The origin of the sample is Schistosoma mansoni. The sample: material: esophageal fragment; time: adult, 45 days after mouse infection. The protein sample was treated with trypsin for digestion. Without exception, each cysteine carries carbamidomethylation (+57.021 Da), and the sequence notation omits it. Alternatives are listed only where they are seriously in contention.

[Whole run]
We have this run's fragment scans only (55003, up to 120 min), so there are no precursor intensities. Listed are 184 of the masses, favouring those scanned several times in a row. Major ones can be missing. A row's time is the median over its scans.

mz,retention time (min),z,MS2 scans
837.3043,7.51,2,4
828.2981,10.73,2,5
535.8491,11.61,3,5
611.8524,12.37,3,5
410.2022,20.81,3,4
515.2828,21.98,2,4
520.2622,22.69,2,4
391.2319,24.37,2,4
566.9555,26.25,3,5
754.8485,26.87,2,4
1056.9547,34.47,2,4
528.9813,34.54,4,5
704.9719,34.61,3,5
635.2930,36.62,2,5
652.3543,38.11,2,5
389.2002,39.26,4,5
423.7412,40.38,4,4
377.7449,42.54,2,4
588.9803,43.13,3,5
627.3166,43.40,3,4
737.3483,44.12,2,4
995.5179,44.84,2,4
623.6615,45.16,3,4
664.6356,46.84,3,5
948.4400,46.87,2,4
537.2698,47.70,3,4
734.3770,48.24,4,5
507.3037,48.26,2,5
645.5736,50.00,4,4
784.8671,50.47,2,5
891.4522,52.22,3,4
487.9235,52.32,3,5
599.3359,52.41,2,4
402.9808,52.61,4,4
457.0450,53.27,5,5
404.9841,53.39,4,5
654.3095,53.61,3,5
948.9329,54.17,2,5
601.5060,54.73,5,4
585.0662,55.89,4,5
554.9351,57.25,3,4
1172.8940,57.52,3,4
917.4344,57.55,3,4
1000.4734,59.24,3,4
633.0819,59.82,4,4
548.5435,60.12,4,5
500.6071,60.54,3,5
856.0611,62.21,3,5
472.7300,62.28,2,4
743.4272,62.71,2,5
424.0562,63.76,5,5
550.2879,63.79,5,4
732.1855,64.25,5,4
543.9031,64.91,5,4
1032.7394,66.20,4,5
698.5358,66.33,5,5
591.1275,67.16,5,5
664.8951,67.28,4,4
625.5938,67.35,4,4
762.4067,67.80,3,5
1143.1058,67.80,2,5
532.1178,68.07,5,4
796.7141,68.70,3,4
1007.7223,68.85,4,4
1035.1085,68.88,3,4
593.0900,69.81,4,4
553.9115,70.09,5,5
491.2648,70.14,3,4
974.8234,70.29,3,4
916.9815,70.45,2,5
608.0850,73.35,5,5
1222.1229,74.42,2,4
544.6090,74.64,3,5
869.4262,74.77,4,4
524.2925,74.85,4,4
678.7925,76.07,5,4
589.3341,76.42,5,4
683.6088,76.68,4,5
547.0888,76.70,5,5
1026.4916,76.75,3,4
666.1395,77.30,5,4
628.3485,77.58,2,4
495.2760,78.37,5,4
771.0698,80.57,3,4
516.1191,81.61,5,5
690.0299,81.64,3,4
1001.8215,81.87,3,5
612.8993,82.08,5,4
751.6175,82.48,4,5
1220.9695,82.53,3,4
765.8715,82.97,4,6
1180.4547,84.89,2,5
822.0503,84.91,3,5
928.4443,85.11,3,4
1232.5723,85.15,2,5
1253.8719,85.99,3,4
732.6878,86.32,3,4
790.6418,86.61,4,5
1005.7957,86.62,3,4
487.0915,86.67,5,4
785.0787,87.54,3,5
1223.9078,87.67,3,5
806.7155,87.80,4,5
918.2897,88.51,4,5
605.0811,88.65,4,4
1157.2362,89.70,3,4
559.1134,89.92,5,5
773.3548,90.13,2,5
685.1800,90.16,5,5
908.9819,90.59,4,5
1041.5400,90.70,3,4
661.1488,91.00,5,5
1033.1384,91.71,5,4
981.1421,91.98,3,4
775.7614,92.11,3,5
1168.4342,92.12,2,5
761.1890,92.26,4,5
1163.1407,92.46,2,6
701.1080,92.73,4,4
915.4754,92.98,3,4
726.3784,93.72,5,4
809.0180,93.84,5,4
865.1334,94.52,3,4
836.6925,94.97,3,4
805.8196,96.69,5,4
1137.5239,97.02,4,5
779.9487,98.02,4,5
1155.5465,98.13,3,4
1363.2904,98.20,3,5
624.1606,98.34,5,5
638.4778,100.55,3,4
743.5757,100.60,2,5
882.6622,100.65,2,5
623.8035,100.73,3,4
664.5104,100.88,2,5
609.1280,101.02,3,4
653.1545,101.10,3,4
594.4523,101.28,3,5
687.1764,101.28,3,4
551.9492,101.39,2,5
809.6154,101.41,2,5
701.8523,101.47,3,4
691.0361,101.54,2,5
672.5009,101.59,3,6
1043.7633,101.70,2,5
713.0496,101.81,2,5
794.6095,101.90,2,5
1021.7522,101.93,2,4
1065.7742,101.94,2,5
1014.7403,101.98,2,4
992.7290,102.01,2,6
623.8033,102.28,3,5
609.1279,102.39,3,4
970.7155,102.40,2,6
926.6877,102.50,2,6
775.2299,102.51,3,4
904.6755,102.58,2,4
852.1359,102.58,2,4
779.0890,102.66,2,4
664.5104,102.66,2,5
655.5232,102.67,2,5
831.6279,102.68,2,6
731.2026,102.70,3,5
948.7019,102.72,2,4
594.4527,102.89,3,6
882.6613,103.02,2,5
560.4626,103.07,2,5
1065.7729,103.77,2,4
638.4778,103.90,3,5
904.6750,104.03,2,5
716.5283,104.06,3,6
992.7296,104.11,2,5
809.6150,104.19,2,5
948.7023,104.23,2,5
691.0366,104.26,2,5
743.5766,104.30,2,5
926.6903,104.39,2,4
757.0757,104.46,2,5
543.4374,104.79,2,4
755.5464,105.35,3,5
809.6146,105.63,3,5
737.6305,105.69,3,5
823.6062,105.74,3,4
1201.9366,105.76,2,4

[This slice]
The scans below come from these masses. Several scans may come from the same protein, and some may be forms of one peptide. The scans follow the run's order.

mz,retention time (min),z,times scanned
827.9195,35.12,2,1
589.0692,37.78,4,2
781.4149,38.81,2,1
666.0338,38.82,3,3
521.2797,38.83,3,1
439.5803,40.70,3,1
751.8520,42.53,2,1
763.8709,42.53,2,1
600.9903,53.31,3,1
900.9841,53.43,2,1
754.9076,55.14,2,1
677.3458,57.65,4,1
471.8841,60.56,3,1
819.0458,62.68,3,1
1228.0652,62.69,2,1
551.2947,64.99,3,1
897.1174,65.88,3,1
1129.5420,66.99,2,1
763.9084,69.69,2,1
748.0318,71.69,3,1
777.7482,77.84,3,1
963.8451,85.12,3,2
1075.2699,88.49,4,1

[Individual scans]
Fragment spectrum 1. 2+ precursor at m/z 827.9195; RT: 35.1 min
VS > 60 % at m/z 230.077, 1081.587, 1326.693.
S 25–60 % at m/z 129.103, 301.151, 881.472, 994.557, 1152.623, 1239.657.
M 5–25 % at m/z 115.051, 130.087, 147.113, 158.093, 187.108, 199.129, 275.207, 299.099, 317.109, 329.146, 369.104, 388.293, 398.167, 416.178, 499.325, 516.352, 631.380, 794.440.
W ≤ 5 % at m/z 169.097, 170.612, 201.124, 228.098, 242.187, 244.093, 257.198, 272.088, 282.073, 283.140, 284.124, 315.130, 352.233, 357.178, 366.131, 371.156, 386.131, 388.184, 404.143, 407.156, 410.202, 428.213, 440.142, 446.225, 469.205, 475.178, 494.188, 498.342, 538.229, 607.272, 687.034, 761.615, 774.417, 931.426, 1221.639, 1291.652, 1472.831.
First choice: GGDVSSASLSYDQLKK 0.99
Protein: Family C2 unassigned peptidase (C02 family) (A0A3Q0KJ03)
Assignments: 1326.693 [y12]; 1081.587 [y9]; 230.077 [b3]; 881.472 [y7]; 1239.657 [y11]; 1152.623 [y10]; 301.151 [a4]; 994.557 [y8]; 129.103 [y1-H2O]; 516.352 [y4]; 187.108 [internal VS]; 794.440 [y6]; 631.380 [y5]; 275.207 [y2]; 147.113 [y1]; 388.293 [y3]; 329.146 [b4]; 416.178 [b5]; 130.087 [y1-NH3]; 115.051 [b2]; 499.325 [y4-NH3]; 398.167 [b5-H2O]; 498.342 [y4-H2O]; 169.097 [internal VS-H2O]; 242.187 [internal LK]; 244.093 [internal DQ]; 1221.639 [y11-H2O]; 494.188 [internal SYDQ]; 407.156 [internal YDQ]; 257.198 [y2-H2O]; 388.184 [a5]; 201.124 [internal SL]; 366.131 [internal SYD]; 357.178 [internal DQL]

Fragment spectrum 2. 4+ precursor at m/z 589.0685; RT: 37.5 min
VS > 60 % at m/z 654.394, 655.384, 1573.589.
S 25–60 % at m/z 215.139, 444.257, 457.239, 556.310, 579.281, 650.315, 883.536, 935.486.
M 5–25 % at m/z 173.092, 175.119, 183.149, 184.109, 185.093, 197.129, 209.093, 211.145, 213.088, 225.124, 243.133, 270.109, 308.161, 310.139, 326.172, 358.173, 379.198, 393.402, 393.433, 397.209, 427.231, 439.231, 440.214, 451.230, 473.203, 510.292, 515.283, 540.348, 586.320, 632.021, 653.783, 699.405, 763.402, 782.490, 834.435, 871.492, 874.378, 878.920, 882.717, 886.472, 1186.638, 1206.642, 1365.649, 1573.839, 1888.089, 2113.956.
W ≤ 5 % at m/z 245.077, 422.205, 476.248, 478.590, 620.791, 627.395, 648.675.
First choice: DNKVVVPPDYGNTATKPIPATR 0.90
Protein: Family C2 unassigned peptidase (C02 family) (A0A3Q0KJ03)
Assignments: 654.394 [y6]; 655.384 [b6]; 556.310 [b5]; 444.257 [y4]; 883.536 [y8]; 457.239 [b4]; 175.119 [y1]; 439.231 [b4-H2O]; 310.139 [internal PPD]; 358.173 [b3]; 782.490 [y7]; 427.231 [y4-NH3]; 440.214 [b4-NH3]; 473.203 [internal PPDY]

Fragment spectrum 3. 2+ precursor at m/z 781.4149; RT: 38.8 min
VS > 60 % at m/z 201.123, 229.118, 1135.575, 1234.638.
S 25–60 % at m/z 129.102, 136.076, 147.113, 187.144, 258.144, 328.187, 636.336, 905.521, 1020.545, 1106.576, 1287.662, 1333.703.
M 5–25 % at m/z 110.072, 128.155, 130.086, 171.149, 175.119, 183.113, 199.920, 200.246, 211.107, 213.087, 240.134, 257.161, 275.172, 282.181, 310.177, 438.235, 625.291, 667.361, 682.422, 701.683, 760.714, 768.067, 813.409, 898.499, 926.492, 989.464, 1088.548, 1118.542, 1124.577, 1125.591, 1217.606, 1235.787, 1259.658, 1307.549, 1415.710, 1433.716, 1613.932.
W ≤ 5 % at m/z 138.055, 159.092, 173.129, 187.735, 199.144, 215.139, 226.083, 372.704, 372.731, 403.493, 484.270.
First choice: EVVVDDRLPTYQK 0.99
Protein: Family C2 unassigned peptidase (C02 family) (A0A3Q0KJ03)
Assignments: 201.123 [a2]; 1234.638 [y10]; 229.118 [b2]; 1135.575 [y9]; 1020.545 [y8]; 129.102 [y1-H2O]; 136.076 [imm(Y)]; 1333.703 [y11]; 258.144 [y2-NH3]; 147.113 [y1]; 905.521 [y7]; 1287.662 [b11]; 636.336 [y5]; 328.187 [b3]; 1106.576 [b10-H2O]; 130.086 [y1-NH3]; 257.161 [y2-H2O]; 310.177 [b3-H2O]; 1415.710 [b12]; 1118.542 [y9-NH3]; 1217.606 [y10-NH3]; 1259.658 [a11]; 926.492 [b8]; 275.172 [y2]; 813.409 [b7]; 171.149 [internal VV-CO]; 667.361 [y11++]; 898.499 [a8]; 211.107 [b2-H2O]; 438.235 [y3]; 199.144 [internal VV]

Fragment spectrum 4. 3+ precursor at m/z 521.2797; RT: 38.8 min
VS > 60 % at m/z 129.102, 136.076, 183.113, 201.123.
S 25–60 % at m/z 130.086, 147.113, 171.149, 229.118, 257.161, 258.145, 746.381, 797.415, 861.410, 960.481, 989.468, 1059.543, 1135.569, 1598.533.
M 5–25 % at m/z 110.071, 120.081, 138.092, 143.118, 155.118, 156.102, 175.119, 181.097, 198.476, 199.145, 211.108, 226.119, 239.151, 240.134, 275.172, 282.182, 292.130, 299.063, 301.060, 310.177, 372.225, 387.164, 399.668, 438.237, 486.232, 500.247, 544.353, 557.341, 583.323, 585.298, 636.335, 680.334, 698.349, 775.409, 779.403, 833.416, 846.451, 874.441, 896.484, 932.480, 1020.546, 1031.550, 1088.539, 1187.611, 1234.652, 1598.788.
The same neutral mass as scan 3, in a different charge state and at about the same time. Recurring here: scan 3's b2, y1, y2, y3, y5, y8, y9 and y10.
First choice: EVVVDDRLPTYQK 0.99
Protein: Family C2 unassigned peptidase (C02 family) (A0A3Q0KJ03)
Assignments: 201.123 [a2]; 129.102 [y1-H2O]; 136.076 [imm(Y)]; 130.086 [y1-NH3]; 258.145 [y2-NH3]; 147.113 [y1]; 1135.569 [y9]; 229.118 [b2]; 257.161 [y2-H2O]; 636.335 [y5]; 211.108 [b2-H2O]; 310.177 [b3-H2O]; 275.172 [y2]; 438.237 [y3]; 486.232 [internal VDDR]; 1020.546 [y8]; 387.164 [internal DDR]; 138.092 [y2++]; 1234.652 [y10]; 500.247 [internal DDRL]

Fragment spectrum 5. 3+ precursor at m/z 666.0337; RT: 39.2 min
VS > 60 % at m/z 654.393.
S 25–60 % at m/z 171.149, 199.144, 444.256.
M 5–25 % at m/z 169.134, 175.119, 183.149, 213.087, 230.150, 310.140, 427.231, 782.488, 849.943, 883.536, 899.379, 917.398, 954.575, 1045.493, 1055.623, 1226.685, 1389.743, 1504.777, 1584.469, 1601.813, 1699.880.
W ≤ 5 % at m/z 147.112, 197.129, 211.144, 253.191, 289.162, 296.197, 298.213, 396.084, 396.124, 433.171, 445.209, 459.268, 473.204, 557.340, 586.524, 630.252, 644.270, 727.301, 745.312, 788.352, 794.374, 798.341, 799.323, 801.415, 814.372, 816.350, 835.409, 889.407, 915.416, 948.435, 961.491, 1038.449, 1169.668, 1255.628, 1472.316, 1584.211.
Against scan 2, the neutral mass is about 357.17 Da lighter. Recurring here: that scan's y1, y4, y6, y7 and y8. Moved by the same mass: that scan's b5 to 199.144 (b2 here), b6 to 298.213 (b3 here).
First choice: VVVPPDYGNTATKPIPATR 0.99
Protein: Family C2 unassigned peptidase (C02 family) (A0A3Q0KJ03)
Assignments: 654.393 [y6]; 199.144 [b2]; 171.149 [a2]; 444.256 [y4]; 883.536 [y8]; 954.575 [y9]; 1226.685 [y12]; 782.488 [y7]; 1389.743 [y13]; 310.140 [internal PPD]; 1504.777 [y14]; 427.231 [y4-NH3]; 175.119 [y1]; 183.149 [internal PI-CO]; 213.087 [internal PD]; 1055.623 [y10]; 169.134 [internal VP-CO]; 230.150 [internal TK]; 849.943 [y16++]; 557.340 [y5]; 197.129 [internal VP]; 298.213 [b3]; 1169.668 [y11]; 473.204 [internal PPDY]; 644.270 [internal PPDYGN]; 211.144 [internal PI]; 801.415 [y15++]; 433.171 [internal PDYG]; 296.197 [internal VVP]

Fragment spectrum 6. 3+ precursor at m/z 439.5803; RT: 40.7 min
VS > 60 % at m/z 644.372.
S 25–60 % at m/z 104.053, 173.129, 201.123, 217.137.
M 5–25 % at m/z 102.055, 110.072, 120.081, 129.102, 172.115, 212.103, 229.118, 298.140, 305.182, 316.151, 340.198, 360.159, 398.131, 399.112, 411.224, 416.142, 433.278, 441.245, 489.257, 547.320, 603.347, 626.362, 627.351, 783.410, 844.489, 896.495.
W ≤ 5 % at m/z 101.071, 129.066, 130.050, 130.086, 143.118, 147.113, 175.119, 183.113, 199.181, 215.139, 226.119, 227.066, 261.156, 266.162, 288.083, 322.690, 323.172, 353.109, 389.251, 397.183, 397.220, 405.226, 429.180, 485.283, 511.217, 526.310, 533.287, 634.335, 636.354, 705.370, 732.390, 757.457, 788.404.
First choice: MLDISIPNKTGK 0.99
Protein: Family C2 unassigned peptidase (C02 family) (A0A3Q0KJ03)
Assignments: 644.372 [y6]; 201.123 [internal IS]; 217.137 [a2]; 104.053 [imm(M)]; 173.129 [internal IS-CO]; 844.489 [y8]; 129.102 [y1-H2O]; 298.140 [internal DIS-H2O]; 229.118 [internal LD]; 340.198 [internal PNK]; 316.151 [internal DIS]; 305.182 [y3]; 212.103 [internal PN]; 547.320 [y5]; 627.351 [y6-NH3]; 433.278 [y4]; 626.362 [y6-H2O]; 360.159 [b3]; 183.113 [internal IS-H2O]; 130.086 [y1-NH3]; 147.113 [y1]; 757.457 [y7]; 322.690 [y6++]
Apparently also in the isolation window: GAVAAAATATQMVR [z=3] - 129.066 [b2]; 175.119 [y1]; 405.226 [y3]; 441.245 [b6]; 533.287 [y4]; 634.335 [y5]; 705.370 [y6]

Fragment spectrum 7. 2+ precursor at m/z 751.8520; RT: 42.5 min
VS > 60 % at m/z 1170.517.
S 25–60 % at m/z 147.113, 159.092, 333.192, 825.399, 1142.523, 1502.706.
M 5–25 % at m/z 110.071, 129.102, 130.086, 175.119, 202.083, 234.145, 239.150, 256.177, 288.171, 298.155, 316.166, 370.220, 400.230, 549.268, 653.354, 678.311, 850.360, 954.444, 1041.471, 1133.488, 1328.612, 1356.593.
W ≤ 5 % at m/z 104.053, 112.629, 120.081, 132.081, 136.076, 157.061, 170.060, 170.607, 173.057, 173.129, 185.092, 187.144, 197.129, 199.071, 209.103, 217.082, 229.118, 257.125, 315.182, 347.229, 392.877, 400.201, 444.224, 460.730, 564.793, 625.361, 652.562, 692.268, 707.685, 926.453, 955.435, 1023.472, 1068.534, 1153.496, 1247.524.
First choice: VRNPWGDESEWK 0.99
Protein: Family C2 unassigned peptidase (C02 family) (A0A3Q0KJ03)
Assignments: 1170.517 [b10]; 1142.523 [a10]; 159.092 [imm(W)]; 825.399 [b7]; 333.192 [y2]; 1502.706 [precursor]; 147.113 [y1]; 129.102 [y1-H2O]; 130.086 [y1-NH3]; 954.444 [b8]; 239.150 [b2-NH3]; 370.220 [b3]; 1356.593 [b11]; 1041.471 [b9]; 316.166 [y2-NH3]; 1133.488 [y9]; 850.360 [y7]; 678.311 [y5]; 653.354 [b5]; 256.177 [b2]; 549.268 [y4]; 1023.472 [b9-H2O]; 1247.524 [y10]; 625.361 [a5]; 926.453 [a8]; 444.224 [y3-H2O]; 1153.496 [b10-NH3]; 315.182 [y2-H2O]; 217.082 [internal ES]; 199.071 [internal ES-H2O]; 173.057 [internal GD]

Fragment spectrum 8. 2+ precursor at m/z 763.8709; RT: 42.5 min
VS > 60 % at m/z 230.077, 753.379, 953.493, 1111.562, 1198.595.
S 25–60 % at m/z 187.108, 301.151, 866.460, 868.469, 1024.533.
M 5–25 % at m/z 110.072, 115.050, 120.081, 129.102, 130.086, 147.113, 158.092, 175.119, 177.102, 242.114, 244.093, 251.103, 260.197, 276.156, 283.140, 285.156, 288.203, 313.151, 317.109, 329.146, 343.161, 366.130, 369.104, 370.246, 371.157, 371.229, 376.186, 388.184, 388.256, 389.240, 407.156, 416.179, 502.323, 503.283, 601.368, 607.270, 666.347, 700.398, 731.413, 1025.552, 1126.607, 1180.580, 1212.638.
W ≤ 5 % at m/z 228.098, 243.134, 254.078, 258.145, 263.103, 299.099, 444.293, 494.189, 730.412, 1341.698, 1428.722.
Against scan 1, this peptide measures about 128.10 Da lighter. Recurring here: scan 1's b2, b3, b4, b5 and y1. Shifted by that mass: scan 1's y3 to 260.197 (y2 here), y4 to 388.256 (y3 here), y5 to 503.283 (y4 here), y6 to 666.347 (y5 here), y7 to 753.379 (y6 here).
First choice: GGDVSSASLSYDQLK 0.99
Protein: Family C2 unassigned peptidase (C02 family) (A0A3Q0KJ03)
Assignments: 1198.595 [y11]; 230.077 [b3]; 953.493 [y8]; 753.379 [y6]; 1111.562 [y10]; 301.151 [a4]; 866.460 [y7]; 1024.533 [y9]; 187.108 [internal VS]; 503.283 [y4]; 666.347 [y5]; 371.229 [y3-NH3]; 129.102 [y1-H2O]; 388.256 [y3]; 115.050 [b2]; 1180.580 [y11-H2O]; 251.103 [internal SY]; 244.093 [internal DQ]; 329.146 [b4]; 147.113 [y1]; 416.179 [b5]; 370.246 [y3-H2O]; 130.086 [y1-NH3]; 260.197 [y2]; 388.184 [a5]; 407.156 [internal YDQ]; 366.130 [internal SYD]; 494.189 [internal SYDQ]

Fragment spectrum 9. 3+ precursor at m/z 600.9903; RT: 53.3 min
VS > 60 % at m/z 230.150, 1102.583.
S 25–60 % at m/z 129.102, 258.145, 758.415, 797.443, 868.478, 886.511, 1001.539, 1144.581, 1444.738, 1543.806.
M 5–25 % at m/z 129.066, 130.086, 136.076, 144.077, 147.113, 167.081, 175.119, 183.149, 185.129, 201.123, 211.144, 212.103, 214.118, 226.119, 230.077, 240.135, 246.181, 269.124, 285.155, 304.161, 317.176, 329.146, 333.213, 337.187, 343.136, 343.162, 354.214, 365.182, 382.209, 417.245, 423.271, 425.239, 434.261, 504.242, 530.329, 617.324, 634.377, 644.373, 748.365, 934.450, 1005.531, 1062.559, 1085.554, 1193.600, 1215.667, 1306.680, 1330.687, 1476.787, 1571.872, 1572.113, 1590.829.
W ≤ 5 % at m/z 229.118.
First choice: LPNGLIMGHAYSITSVK 0.90
Protein: Family C2 unassigned peptidase (C02 family) (A0A3Q0KJ03)
Assignments: 868.478 [y8]; 129.102 [y1-H2O]; 797.443 [y7]; 1193.600 [y11]; 1062.559 [y10]; 147.113 [y1]; 634.377 [y6]; 1306.680 [y12]; 285.155 [internal NGL]; 269.124 [internal PNG]; 130.086 [y1-NH3]; 382.209 [b4]; 183.149 [a2]; 1476.787 [y14]; 434.261 [y4]; 1005.531 [y9]; 211.144 [b2]; 1590.829 [y15]; 136.076 [imm(Y)]; 246.181 [y2]; 365.182 [b4-NH3]; 333.213 [y3]; 354.214 [a4]
Apparently also in the isolation window: ISDTNKPIWMLAEER [z=3] - 175.119 [y1]; 201.123 [b2]; 304.161 [y2]; 504.242 [y4]; 617.324 [y5]; 748.365 [y6]; 934.450 [y7]; 1144.581 [y9]

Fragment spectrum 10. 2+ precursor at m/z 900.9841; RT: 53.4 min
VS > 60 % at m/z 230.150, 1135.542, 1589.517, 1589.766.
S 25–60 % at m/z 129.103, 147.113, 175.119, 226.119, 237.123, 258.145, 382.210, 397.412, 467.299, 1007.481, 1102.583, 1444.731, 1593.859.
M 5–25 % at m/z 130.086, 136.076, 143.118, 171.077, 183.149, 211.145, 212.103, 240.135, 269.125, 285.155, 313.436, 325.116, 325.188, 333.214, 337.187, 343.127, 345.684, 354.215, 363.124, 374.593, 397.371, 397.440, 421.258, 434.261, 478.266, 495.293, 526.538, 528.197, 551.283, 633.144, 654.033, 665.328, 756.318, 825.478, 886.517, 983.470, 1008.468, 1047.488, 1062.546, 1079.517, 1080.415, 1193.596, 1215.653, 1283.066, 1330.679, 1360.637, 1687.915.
Same neutral mass as scan 9, in a different charge state and at about the same time. Recurring here: scan 9's b2, b4, y1, y3, y4 and y11.
First choice: LPNGLIMGHAYSITSVK 0.99
Protein: Family C2 unassigned peptidase (C02 family) (A0A3Q0KJ03)
Assignments: 129.103 [y1-H2O]; 467.299 [a5]; 147.113 [y1]; 382.210 [b4]; 1193.596 [y11]; 478.266 [b5-NH3]; 354.215 [a4]; 183.149 [a2]; 130.086 [y1-NH3]; 136.076 [imm(Y)]; 495.293 [b5]; 333.214 [y3]; 434.261 [y4]; 211.145 [b2]; 325.188 [b3]

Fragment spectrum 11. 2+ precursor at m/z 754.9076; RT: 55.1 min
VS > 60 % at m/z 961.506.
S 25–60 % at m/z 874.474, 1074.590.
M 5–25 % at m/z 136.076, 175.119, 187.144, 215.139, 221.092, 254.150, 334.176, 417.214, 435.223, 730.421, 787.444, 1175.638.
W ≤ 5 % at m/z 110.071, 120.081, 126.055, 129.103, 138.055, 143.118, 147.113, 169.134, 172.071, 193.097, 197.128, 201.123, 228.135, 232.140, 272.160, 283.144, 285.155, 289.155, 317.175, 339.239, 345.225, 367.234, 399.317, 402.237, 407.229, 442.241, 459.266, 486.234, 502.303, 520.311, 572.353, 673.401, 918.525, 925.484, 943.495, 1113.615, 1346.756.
First choice: YGLTISSGGTINLGR 0.99
Protein: Family C2 unassigned peptidase (C02 family) (A0A3Q0KJ03)
Assignments: 961.506 [y10]; 1074.590 [y11]; 874.474 [y9]; 787.444 [y8]; 1175.638 [y12]; 417.214 [b4-H2O]; 136.076 [imm(Y)]; 221.092 [b2]; 435.223 [b4]; 187.144 [internal LT-CO]; 254.150 [internal GLT-H2O]; 215.139 [internal LT]; 730.421 [y7]; 334.176 [b3]; 175.119 [y1]; 459.266 [y4]; 272.160 [internal GLT]; 943.495 [y10-H2O]; 572.353 [y5]; 197.128 [internal LT-H2O]; 232.140 [y2]; 193.097 [a2]; 201.123 [internal IS]; 673.401 [y6]; 442.241 [y4-NH3]; 285.155 [internal NLG]; 345.225 [y3]; 228.135 [internal IN]; 407.229 [a4]

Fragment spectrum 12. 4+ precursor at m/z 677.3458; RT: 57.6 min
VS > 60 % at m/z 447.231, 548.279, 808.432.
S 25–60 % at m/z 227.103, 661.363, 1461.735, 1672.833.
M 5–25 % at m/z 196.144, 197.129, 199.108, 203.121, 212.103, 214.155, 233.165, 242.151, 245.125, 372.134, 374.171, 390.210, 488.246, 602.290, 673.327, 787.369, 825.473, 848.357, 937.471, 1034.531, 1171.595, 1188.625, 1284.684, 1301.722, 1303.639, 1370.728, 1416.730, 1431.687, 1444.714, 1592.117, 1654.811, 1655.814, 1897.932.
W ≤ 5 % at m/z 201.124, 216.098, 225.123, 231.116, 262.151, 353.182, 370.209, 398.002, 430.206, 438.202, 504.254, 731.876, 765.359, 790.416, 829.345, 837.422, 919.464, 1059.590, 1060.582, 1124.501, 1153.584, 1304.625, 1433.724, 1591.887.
First choice: QIQWLRPHEICPNPEFITGGASR 0.99
Protein: Family C2 unassigned peptidase (C02 family) (A0A3Q0KJ03)
Assignments: 548.279 [y6]; 808.432 [y8]; 447.231 [y5]; 661.363 [y7]; 1461.735 [b11]; 227.103 [internal PE]; 1672.833 [b13]; 1444.714 [b11-NH3]; 1034.531 [y10]; 214.155 [a2]; 1301.722 [b10]; 212.103 [internal PN]; 1655.814 [b13-NH3]; 199.108 [internal PE-CO]; 1284.684 [b10-NH3]; 1171.595 [b9-NH3]; 825.473 [b6]; 390.210 [y4]; 1188.625 [b9]; 372.134 [internal CPN]; 937.471 [y9]; 1654.811 [b13-H2O]; 374.171 [internal PEF]; 242.151 [b2]; 245.125 [y2-NH3]; 430.206 [y5-NH3]; 919.464 [y9-H2O]; 353.182 [b3-NH3]; 438.202 [internal PNPE]; 262.151 [y2]; 1059.590 [b8]; 790.416 [y8-H2O]; 225.123 [b2-NH3]; 216.098 [internal TGG]; 370.209 [b3]

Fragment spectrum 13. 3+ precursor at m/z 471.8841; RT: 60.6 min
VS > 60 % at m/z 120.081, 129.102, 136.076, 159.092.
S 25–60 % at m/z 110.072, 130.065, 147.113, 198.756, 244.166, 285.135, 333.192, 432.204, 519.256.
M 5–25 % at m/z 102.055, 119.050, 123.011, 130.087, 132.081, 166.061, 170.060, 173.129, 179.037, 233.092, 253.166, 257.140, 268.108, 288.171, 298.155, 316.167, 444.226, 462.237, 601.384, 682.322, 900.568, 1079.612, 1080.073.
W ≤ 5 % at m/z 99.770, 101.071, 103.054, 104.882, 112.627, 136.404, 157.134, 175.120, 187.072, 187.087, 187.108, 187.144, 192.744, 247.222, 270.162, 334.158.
First choice: FHFWNYGEWK 0.99
Protein: Family C2 unassigned peptidase (C02 family) (A0A3Q0KJ03)
Assignments: 136.076 [imm(Y)]; 129.102 [y1-H2O]; 120.081 [imm(F)]; 159.092 [imm(W)]; 285.135 [b2]; 110.072 [imm(H)]; 519.256 [y4]; 333.192 [y2]; 147.113 [y1]; 432.204 [b3]; 130.087 [y1-NH3]; 444.226 [y3-H2O]; 102.055 [imm(E)]; 682.322 [y5]; 257.140 [a2]; 316.167 [y2-NH3]; 462.237 [y3]; 334.158 [internal FW]; 187.072 [internal GE]

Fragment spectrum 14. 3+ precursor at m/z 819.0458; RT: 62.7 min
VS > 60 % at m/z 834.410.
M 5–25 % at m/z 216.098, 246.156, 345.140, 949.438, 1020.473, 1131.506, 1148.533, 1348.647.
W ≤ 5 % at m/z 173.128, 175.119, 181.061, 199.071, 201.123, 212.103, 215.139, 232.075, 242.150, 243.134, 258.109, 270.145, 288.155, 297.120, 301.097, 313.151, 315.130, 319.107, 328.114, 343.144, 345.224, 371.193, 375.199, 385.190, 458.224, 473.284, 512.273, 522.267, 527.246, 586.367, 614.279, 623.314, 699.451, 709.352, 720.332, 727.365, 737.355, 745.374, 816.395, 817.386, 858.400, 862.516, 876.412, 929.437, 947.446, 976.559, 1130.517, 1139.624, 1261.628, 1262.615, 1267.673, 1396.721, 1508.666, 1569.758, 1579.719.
First choice: SQELSSLMACSIQADPNTFEAR 0.99
Protein: Family C2 unassigned peptidase (C02 family) (A0A3Q0KJ03)
Assignments: 834.410 [y7]; 1148.533 [y10]; 1020.473 [y9]; 949.438 [y8]; 216.098 [b2]; 345.140 [b3]; 1131.506 [y10-NH3]; 246.156 [y2]; 1348.647 [y12]; 737.355 [y6]; 745.374 [b7]; 623.314 [y5]; 522.267 [y4]; 175.119 [y1]; 727.365 [b7-H2O]; 817.386 [y7-NH3]; 173.128 [internal LS-CO]; 458.224 [b4]; 375.199 [y3]; 947.446 [b9]; 258.109 [internal QE]; 1261.628 [y11]; 1130.517 [y10-H2O]; 876.412 [b8]; 527.246 [b5-H2O]; 301.097 [internal ACS-H2O]; 614.279 [b6-H2O]; 212.103 [internal PN]; 858.400 [b8-H2O]; 816.395 [y7-H2O]; 199.071 [b2-NH3]; 270.145 [internal LSS-H2O]; 720.332 [y6-NH3]; 242.150 [internal IQ]; 201.123 [internal LS]; 1579.719 [y14]; 315.130 [internal QAD]; 232.075 [internal AC]; 313.151 [internal PNT]; 328.114 [b3-NH3]; 371.193 [internal QEL]; 319.107 [internal ACS]; 288.155 [internal LSS]; 929.437 [b9-H2O]
Apparently also in the isolation window: LEEQYNYLLQLGR [z=2] - 243.134 [b2]; 345.224 [y3]; 473.284 [y4]; 586.367 [y5]; 699.451 [y6]; 862.516 [y7]; 976.559 [y8]; 1139.624 [y9]; 1267.673 [y10]; 1396.721 [y11]

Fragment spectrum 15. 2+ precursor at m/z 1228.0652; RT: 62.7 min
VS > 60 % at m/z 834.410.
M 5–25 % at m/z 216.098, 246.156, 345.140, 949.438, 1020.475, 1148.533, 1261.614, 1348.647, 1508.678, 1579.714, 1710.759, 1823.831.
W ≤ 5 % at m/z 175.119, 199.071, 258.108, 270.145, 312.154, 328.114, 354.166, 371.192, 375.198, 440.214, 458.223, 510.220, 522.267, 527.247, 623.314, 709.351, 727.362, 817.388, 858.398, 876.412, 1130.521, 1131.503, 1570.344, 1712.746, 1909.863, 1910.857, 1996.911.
Same neutral mass as scan 14, at another charge and at about the same time. Recurring here: that scan's y5, y7, y8, y9, y10, y11, y12 and y14.
First choice: SQELSSLMACSIQADPNTFEAR 0.99
Protein: Family C2 unassigned peptidase (C02 family) (A0A3Q0KJ03)
Assignments: 834.410 [y7]; 1579.714 [y14]; 1508.678 [y13]; 1710.759 [y15]; 1148.533 [y10]; 1348.647 [y12]; 949.438 [y8]; 345.140 [b3]; 216.098 [b2]; 1020.475 [y9]; 246.156 [y2]; 1261.614 [y11]; 1823.831 [y16]; 1131.503 [y10-NH3]; 458.223 [b4]; 1910.857 [y17]; 817.388 [y7-NH3]; 175.119 [y1]; 522.267 [y4]; 623.314 [y5]; 727.362 [b7-H2O]; 375.198 [y3]; 527.247 [b5-H2O]; 1130.521 [y10-H2O]; 258.108 [internal QE]; 328.114 [b3-NH3]; 371.192 [internal QEL]; 858.398 [b8-H2O]; 876.412 [b8]; 440.214 [b4-H2O]; 199.071 [b2-NH3]

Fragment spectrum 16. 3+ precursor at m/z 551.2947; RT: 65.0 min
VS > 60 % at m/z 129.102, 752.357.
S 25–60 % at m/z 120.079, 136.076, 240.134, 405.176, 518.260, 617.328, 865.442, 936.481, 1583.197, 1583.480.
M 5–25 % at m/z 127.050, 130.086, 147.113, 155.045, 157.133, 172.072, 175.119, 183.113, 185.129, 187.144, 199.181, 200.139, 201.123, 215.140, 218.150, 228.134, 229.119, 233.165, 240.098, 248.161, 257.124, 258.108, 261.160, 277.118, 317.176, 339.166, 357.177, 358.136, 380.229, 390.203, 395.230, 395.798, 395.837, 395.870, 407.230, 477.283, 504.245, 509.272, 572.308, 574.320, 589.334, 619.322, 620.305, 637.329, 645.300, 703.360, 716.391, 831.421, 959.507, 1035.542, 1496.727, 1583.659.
First choice: LFEQVVAIDQNFTK 0.99
Protein: Family C2 unassigned peptidase (C02 family) (A0A3Q0KJ03)
Assignments: 752.357 [y6]; 129.102 [y1-H2O]; 936.481 [y8]; 120.079 [imm(F)]; 518.260 [b4]; 617.328 [b5]; 865.442 [y7]; 405.176 [internal FEQ]; 157.133 [internal AI-CO]; 147.113 [y1]; 637.329 [y5]; 130.086 [y1-NH3]; 261.160 [b2]; 258.108 [internal EQ]; 233.165 [a2]; 240.098 [internal EQ-H2O]; 509.272 [y4]; 395.230 [y3]; 277.118 [internal FE]; 620.305 [y5-NH3]; 248.161 [y2]; 504.245 [internal FEQV]; 357.177 [internal EQV]; 201.123 [internal ID-CO]; 619.322 [y5-H2O]; 229.119 [internal ID]; 589.334 [a5]; 185.129 [internal AI]; 339.166 [internal EQV-H2O]; 1035.542 [y9]; 200.139 [internal QV-CO]; 228.134 [internal QV]; 358.136 [internal DQN]; 390.203 [b3]

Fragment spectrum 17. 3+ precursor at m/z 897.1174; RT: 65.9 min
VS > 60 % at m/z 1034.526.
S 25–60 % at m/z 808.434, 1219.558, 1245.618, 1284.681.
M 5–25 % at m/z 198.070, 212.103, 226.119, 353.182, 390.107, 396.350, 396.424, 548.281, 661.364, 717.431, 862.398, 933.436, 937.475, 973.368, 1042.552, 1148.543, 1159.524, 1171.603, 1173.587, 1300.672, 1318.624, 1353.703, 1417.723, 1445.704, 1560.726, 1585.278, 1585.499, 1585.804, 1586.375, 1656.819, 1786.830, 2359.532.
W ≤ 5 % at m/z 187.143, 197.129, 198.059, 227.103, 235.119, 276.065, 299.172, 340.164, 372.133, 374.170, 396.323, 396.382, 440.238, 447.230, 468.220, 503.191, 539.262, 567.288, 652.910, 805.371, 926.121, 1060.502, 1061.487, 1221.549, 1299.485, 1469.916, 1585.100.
Compared with scan 12, this peptide measures about 17.02 Da lighter. Shared peaks include scan 12's y5, y6, y7, y9 and y10. Moved by the same mass: that scan's b3 to 353.182, b8 to 1042.552, b9 to 1171.603, b10 to 1284.681.
First choice: [-17.0265]-QIQWLRPHEICPNPEFITGGASR 0.99
Protein: Family C2 unassigned peptidase (C02 family) (A0A3Q0KJ03)
Assignments: 1034.526 [y10]; 1245.618 [y12]; 1284.681 [b10]; 1171.603 [b9]; 548.281 [y6]; 661.364 [y7]; 353.182 [b3]; 212.103 [internal PN]; 1042.552 [b8]; 937.475 [y9]; 372.133 [internal CPN]; 374.170 [internal PEF]; 227.103 [internal PE]; 447.230 [y5]; 197.129 [a2]; 235.119 [internal PH]; 539.262 [b4]
Apparently also in the isolation window: CDNLSADGASVIGLQMGLPQNQVASQAGMSFGAHR [z=4] - 276.065 [b2]; 390.107 [b3]; 440.238 [y4]; 503.191 [b4]; 862.398 [y8]; 933.436 [y9]; 1061.487 [y10]; 1219.558 [y12]; 1318.624 [y13]; 1560.726 [y15]

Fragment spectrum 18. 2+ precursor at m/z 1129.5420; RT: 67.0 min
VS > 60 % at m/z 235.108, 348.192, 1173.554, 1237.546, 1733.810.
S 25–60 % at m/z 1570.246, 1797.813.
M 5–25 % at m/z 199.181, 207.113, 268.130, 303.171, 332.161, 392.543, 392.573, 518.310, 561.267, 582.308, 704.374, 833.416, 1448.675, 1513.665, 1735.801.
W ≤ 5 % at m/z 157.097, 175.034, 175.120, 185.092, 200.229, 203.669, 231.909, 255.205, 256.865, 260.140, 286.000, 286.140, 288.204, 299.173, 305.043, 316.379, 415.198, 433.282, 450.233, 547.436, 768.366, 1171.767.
First choice: YAIIPSTFQPNEEADFM[+15.9949]LR 0.90
Protein: Family C2 unassigned peptidase (C02 family) (A0A3Q0KJ03)
Assignments: 235.108 [b2]; 1237.546 [y10]; 1173.554 [y10-CH4SO]; 1733.810 [y15-CH4SO]; 348.192 [b3]; 1797.813 [y15]; 207.113 [a2]; 518.310 [y4-CH4SO]; 582.308 [y4]; 268.130 [internal PST-H2O]; 704.374 [y6-CH4SO]; 561.267 [internal PSTFQ]; 1448.675 [y12-CH4SO]; 833.416 [y7-CH4SO]; 185.092 [internal PS]; 768.366 [y6]; 286.140 [internal PST]; 157.097 [internal PS-CO]; 175.120 [y1]; 288.204 [y2]

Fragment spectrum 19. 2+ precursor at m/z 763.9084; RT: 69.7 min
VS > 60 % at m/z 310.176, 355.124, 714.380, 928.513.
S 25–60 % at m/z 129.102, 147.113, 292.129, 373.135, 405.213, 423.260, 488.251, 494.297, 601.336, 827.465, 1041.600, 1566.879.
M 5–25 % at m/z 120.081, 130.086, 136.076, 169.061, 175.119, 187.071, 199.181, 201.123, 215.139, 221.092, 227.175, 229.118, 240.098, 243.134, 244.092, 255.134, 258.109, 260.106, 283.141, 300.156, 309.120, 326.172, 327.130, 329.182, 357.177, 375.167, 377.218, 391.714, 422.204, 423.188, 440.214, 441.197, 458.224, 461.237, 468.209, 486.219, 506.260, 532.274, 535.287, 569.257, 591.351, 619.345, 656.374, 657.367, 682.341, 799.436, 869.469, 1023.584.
First choice: EGADLLTIGYAIYK 0.99
Protein: Family C2 unassigned peptidase (C02 family) (A0A3Q0KJ03)
Assignments: 928.513 [y8]; 714.380 [y6]; 355.124 [b4-H2O]; 310.176 [y2]; 1041.600 [y9]; 827.465 [y7]; 292.129 [internal GYA]; 423.260 [y3]; 129.102 [y1-H2O]; 147.113 [y1]; 405.213 [internal IGYA]; 373.135 [b4]; 494.297 [y4]; 468.209 [b5-H2O]; 187.071 [b2]; 136.076 [imm(Y)]; 657.367 [y5]; 486.219 [b5]; 458.224 [a5]; 244.092 [internal GAD]; 229.118 [internal DL]; 240.098 [b3-H2O]; 201.123 [internal DL-CO]; 682.341 [b7-H2O]; 215.139 [internal LT]; 130.086 [y1-NH3]; 169.061 [b2-H2O]; 300.156 [internal ADL]; 199.181 [internal LL-CO]; 258.109 [b3]; 221.092 [internal GY]; 357.177 [internal GADL]; 227.175 [internal LL]; 1023.584 [y9-H2O]

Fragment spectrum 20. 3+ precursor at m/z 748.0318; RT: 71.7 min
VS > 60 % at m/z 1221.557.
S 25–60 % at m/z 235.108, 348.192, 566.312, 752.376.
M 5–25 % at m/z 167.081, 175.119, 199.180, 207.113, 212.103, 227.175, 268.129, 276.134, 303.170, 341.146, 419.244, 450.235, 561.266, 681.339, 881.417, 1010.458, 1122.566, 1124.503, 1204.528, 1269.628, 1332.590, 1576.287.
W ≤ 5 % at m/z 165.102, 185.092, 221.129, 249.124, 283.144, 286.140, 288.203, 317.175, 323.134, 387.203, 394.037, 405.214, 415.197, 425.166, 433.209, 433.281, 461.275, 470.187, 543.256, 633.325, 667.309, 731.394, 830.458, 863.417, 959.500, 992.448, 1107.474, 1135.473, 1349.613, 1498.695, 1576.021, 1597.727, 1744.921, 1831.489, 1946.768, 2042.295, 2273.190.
Compared with scan 18, this peptide measures about 16.00 Da lighter. The peaks in common include that scan's b2, b3, y1 and y2. Moved by the same mass: scan 18's y4 to 566.312, y6 to 752.376, y10 to 1221.557.
First choice: YAIIPSTFQPNEEADFMLR 0.99
Protein: Family C2 unassigned peptidase (C02 family) (A0A3Q0KJ03)
Assignments: 1221.557 [y10]; 235.108 [b2]; 566.312 [y4]; 348.192 [b3]; 752.376 [y6]; 881.417 [y7]; 1010.458 [y8]; 1124.503 [y9]; 207.113 [a2]; 561.266 [internal PSTFQ]; 681.339 [y5]; 268.129 [internal PST-H2O]; 175.119 [y1]; 1204.528 [y10-NH3]; 212.103 [internal PN]; 1332.590 [y11-NH3]; 167.081 [internal PS-H2O]; 419.244 [y3]; 341.146 [internal PNE]; 276.134 [internal FQ]; 286.140 [internal PST]; 433.209 [internal PSTF]; 1107.474 [y9-NH3]; 221.129 [internal TF-CO]; 185.092 [internal PS]; 1349.613 [y11]; 249.124 [internal TF]; 288.203 [y2]; 433.281 [a4]; 461.275 [b4]; 1597.727 [y13]; 323.134 [internal PNE-H2O]; 992.448 [y8-H2O]; 470.187 [internal PNEE]
Apparently also in the isolation window: LLFYEVNLLDEK [z=2] - 227.175 [b2]; 731.394 [y6]; 830.458 [y7]; 959.500 [y8]; 1122.566 [y9]; 1269.628 [y10]

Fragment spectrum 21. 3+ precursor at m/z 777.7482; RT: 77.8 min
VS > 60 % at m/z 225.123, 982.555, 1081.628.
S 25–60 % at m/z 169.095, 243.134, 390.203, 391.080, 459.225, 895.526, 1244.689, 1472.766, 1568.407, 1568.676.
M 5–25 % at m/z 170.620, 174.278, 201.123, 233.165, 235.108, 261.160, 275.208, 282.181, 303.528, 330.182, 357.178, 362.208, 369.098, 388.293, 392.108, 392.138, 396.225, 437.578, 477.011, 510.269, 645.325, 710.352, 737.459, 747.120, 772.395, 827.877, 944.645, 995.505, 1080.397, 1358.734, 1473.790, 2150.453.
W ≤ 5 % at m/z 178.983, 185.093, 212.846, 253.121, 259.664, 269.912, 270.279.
First choice: [+42.0106]-SLFSTPALNNYVSSATTFIKK 0.99
Protein: Family C2 unassigned peptidase (C02 family) (A0A3Q0KJ03)
Assignments: 225.123 [b2-H2O]; 982.555 [y9]; 1081.628 [y10]; 243.134 [b2]; 1244.689 [y11]; 1472.766 [y13]; 895.526 [y8]; 390.203 [b3]; 459.225 [b4-H2O]; 275.208 [y2]; 1358.734 [y12]; 233.165 [internal LF-CO]; 282.181 [internal PAL]; 737.459 [y6]; 510.269 [internal PALNN]; 396.225 [internal PALN]; 261.160 [internal LF]; 362.208 [a3]; 388.293 [y3]; 357.178 [internal STPA]; 235.108 [internal FS]

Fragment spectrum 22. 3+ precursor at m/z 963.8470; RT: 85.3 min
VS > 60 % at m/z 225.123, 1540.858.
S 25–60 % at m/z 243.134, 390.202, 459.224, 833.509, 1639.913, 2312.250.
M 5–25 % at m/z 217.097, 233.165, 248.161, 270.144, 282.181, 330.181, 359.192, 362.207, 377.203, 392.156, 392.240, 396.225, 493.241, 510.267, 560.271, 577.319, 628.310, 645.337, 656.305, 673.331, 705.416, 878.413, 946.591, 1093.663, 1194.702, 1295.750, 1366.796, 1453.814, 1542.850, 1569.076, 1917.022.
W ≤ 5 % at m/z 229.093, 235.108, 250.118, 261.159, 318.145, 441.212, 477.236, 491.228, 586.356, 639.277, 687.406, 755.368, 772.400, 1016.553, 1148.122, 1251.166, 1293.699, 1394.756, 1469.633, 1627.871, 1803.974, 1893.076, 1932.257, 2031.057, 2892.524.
Compared with scan 21, this peptide measures about 558.30 Da heavier. Recurring here: that scan's b2 and b3. Shifted by that mass: scan 21's y2 to 833.509 (y7 here), y3 to 946.591 (y8 here), y6 to 1295.750 (y11 here), y8 to 1453.814 (y13 here), y9 to 1540.858 (y14 here).
First choice: [+42.0106]-SLFSTPALNNYVSSATTFIKKSIETK 0.99
Protein: Family C2 unassigned peptidase (C02 family) (A0A3Q0KJ03)
Assignments: 225.123 [b2-H2O]; 1540.858 [y14]; 2312.250 [y21]; 243.134 [b2]; 459.224 [b4-H2O]; 1639.913 [y15]; 390.202 [b3]; 833.509 [y7]; 1453.814 [y13]; 577.319 [y5]; 705.416 [y6]; 362.207 [a3]; 1295.750 [y11]; 673.331 [internal PALNNY]; 248.161 [y2]; 560.271 [b5-H2O]; 1366.796 [y12]; 396.225 [internal PALN]; 1093.663 [y9]; 392.156 [internal NNY]; 1917.022 [y17]; 1194.702 [y10]; 359.192 [y3-H2O]; 946.591 [y8]; 233.165 [internal LF-CO]; 270.144 [internal TPA]; 282.181 [internal PAL]; 377.203 [y3]; 217.097 [internal FS-H2O]; 510.267 [internal PALNN]; 491.228 [internal NNYV]; 229.093 [internal NN]; 2031.057 [y18]; 235.108 [internal FS]; 477.236 [b4]; 261.159 [internal LF]; 687.406 [y6-H2O]

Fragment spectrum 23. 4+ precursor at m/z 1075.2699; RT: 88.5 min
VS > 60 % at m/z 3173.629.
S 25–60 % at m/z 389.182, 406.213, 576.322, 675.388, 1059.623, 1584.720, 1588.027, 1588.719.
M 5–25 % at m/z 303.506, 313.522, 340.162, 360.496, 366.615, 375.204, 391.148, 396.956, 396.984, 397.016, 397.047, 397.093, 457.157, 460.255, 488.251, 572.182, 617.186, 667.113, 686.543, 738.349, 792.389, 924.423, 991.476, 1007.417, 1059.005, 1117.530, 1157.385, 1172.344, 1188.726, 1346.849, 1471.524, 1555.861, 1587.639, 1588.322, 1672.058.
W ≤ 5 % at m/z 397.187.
First choice: NFLDTFWINPQYVVTVEDPDEDDDENKGTLIVGLMQK 0.60
Protein: Family C2 unassigned peptidase (C02 family) (A0A3Q0KJ03), if the peptide is right
Assignments: 389.182 [y3-NH3]; 675.388 [y6]; 406.213 [y3]; 576.322 [y5]; 1059.623 [y10]; 375.204 [b3]; 488.251 [internal PQYV]; 1059.005 [y19++]; 738.349 [b6]; 924.423 [b7]; 572.182 [internal PDEDD]; 457.157 [internal EDPD]; 340.162 [internal NPQ]

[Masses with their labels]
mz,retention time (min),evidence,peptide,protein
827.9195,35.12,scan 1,GGDVSSASLSYDQLKK,Family C2 unassigned peptidase (C02 family) (A0A3Q0KJ03)
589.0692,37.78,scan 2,DNKVVVPPDYGNTATKPIPATR,Family C2 unassigned peptidase (C02 family) (A0A3Q0KJ03)
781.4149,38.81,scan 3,EVVVDDRLPTYQK,Family C2 unassigned peptidase (C02 family) (A0A3Q0KJ03)
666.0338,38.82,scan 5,VVVPPDYGNTATKPIPATR,Family C2 unassigned peptidase (C02 family) (A0A3Q0KJ03)
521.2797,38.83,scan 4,EVVVDDRLPTYQK,Family C2 unassigned peptidase (C02 family) (A0A3Q0KJ03)
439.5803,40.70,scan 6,MLDISIPNKTGK,Family C2 unassigned peptidase (C02 family) (A0A3Q0KJ03)
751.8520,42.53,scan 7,VRNPWGDESEWK,Family C2 unassigned peptidase (C02 family) (A0A3Q0KJ03)
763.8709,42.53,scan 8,GGDVSSASLSYDQLK,Family C2 unassigned peptidase (C02 family) (A0A3Q0KJ03)
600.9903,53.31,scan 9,LPNGLIMGHAYSITSVK,Family C2 unassigned peptidase (C02 family) (A0A3Q0KJ03)
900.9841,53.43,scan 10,LPNGLIMGHAYSITSVK,Family C2 unassigned peptidase (C02 family) (A0A3Q0KJ03)
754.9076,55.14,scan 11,YGLTISSGGTINLGR,Family C2 unassigned peptidase (C02 family) (A0A3Q0KJ03)
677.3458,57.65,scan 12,QIQWLRPHEICPNPEFITGGASR,Family C2 unassigned peptidase (C02 family) (A0A3Q0KJ03)
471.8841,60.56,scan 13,FHFWNYGEWK,Family C2 unassigned peptidase (C02 family) (A0A3Q0KJ03)
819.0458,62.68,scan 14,SQELSSLMACSIQADPNTFEAR,Family C2 unassigned peptidase (C02 family) (A0A3Q0KJ03)
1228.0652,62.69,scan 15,SQELSSLMACSIQADPNTFEAR,Family C2 unassigned peptidase (C02 family) (A0A3Q0KJ03)
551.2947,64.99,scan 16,LFEQVVAIDQNFTK,Family C2 unassigned peptidase (C02 family) (A0A3Q0KJ03)
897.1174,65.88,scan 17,[-17.0265]-QIQWLRPHEICPNPEFITGGASR,Family C2 unassigned peptidase (C02 family) (A0A3Q0KJ03)
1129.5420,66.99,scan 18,YAIIPSTFQPNEEADFM[+15.9949]LR,Family C2 unassigned peptidase (C02 family) (A0A3Q0KJ03)
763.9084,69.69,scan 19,EGADLLTIGYAIYK,Family C2 unassigned peptidase (C02 family) (A0A3Q0KJ03)
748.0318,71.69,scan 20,YAIIPSTFQPNEEADFMLR,Family C2 unassigned peptidase (C02 family) (A0A3Q0KJ03)
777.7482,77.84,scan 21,[+42.0106]-SLFSTPALNNYVSSATTFIKK,Family C2 unassigned peptidase (C02 family) (A0A3Q0KJ03)
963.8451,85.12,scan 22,[+42.0106]-SLFSTPALNNYVSSATTFIKKSIETK,Family C2 unassigned peptidase (C02 family) (A0A3Q0KJ03)
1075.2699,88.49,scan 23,NFLDTFWINPQYVVTVEDPDEDDDENKGTLIVGLMQK (uncertain),"Family C2 unassigned peptidase (C02 family) (A0A3Q0KJ03), if the peptide is right"

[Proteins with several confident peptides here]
- Scans 1, 2, 3, 4, 5, 6, 7, 8, 9, 10, 11, 12, 13, 14, 15, 16, 17, 18, 19, 20, 21 and 22: 17 peptides of Family C2 unassigned peptidase (C02 family) (A0A3Q0KJ03). These scans cover residues 2-27, 49-63, 76-113, 143-165, 191-204, 212-234, 303-353, 359-370, 498-511 and 554-572 of its 779 residues. Scan 23 may belong here too.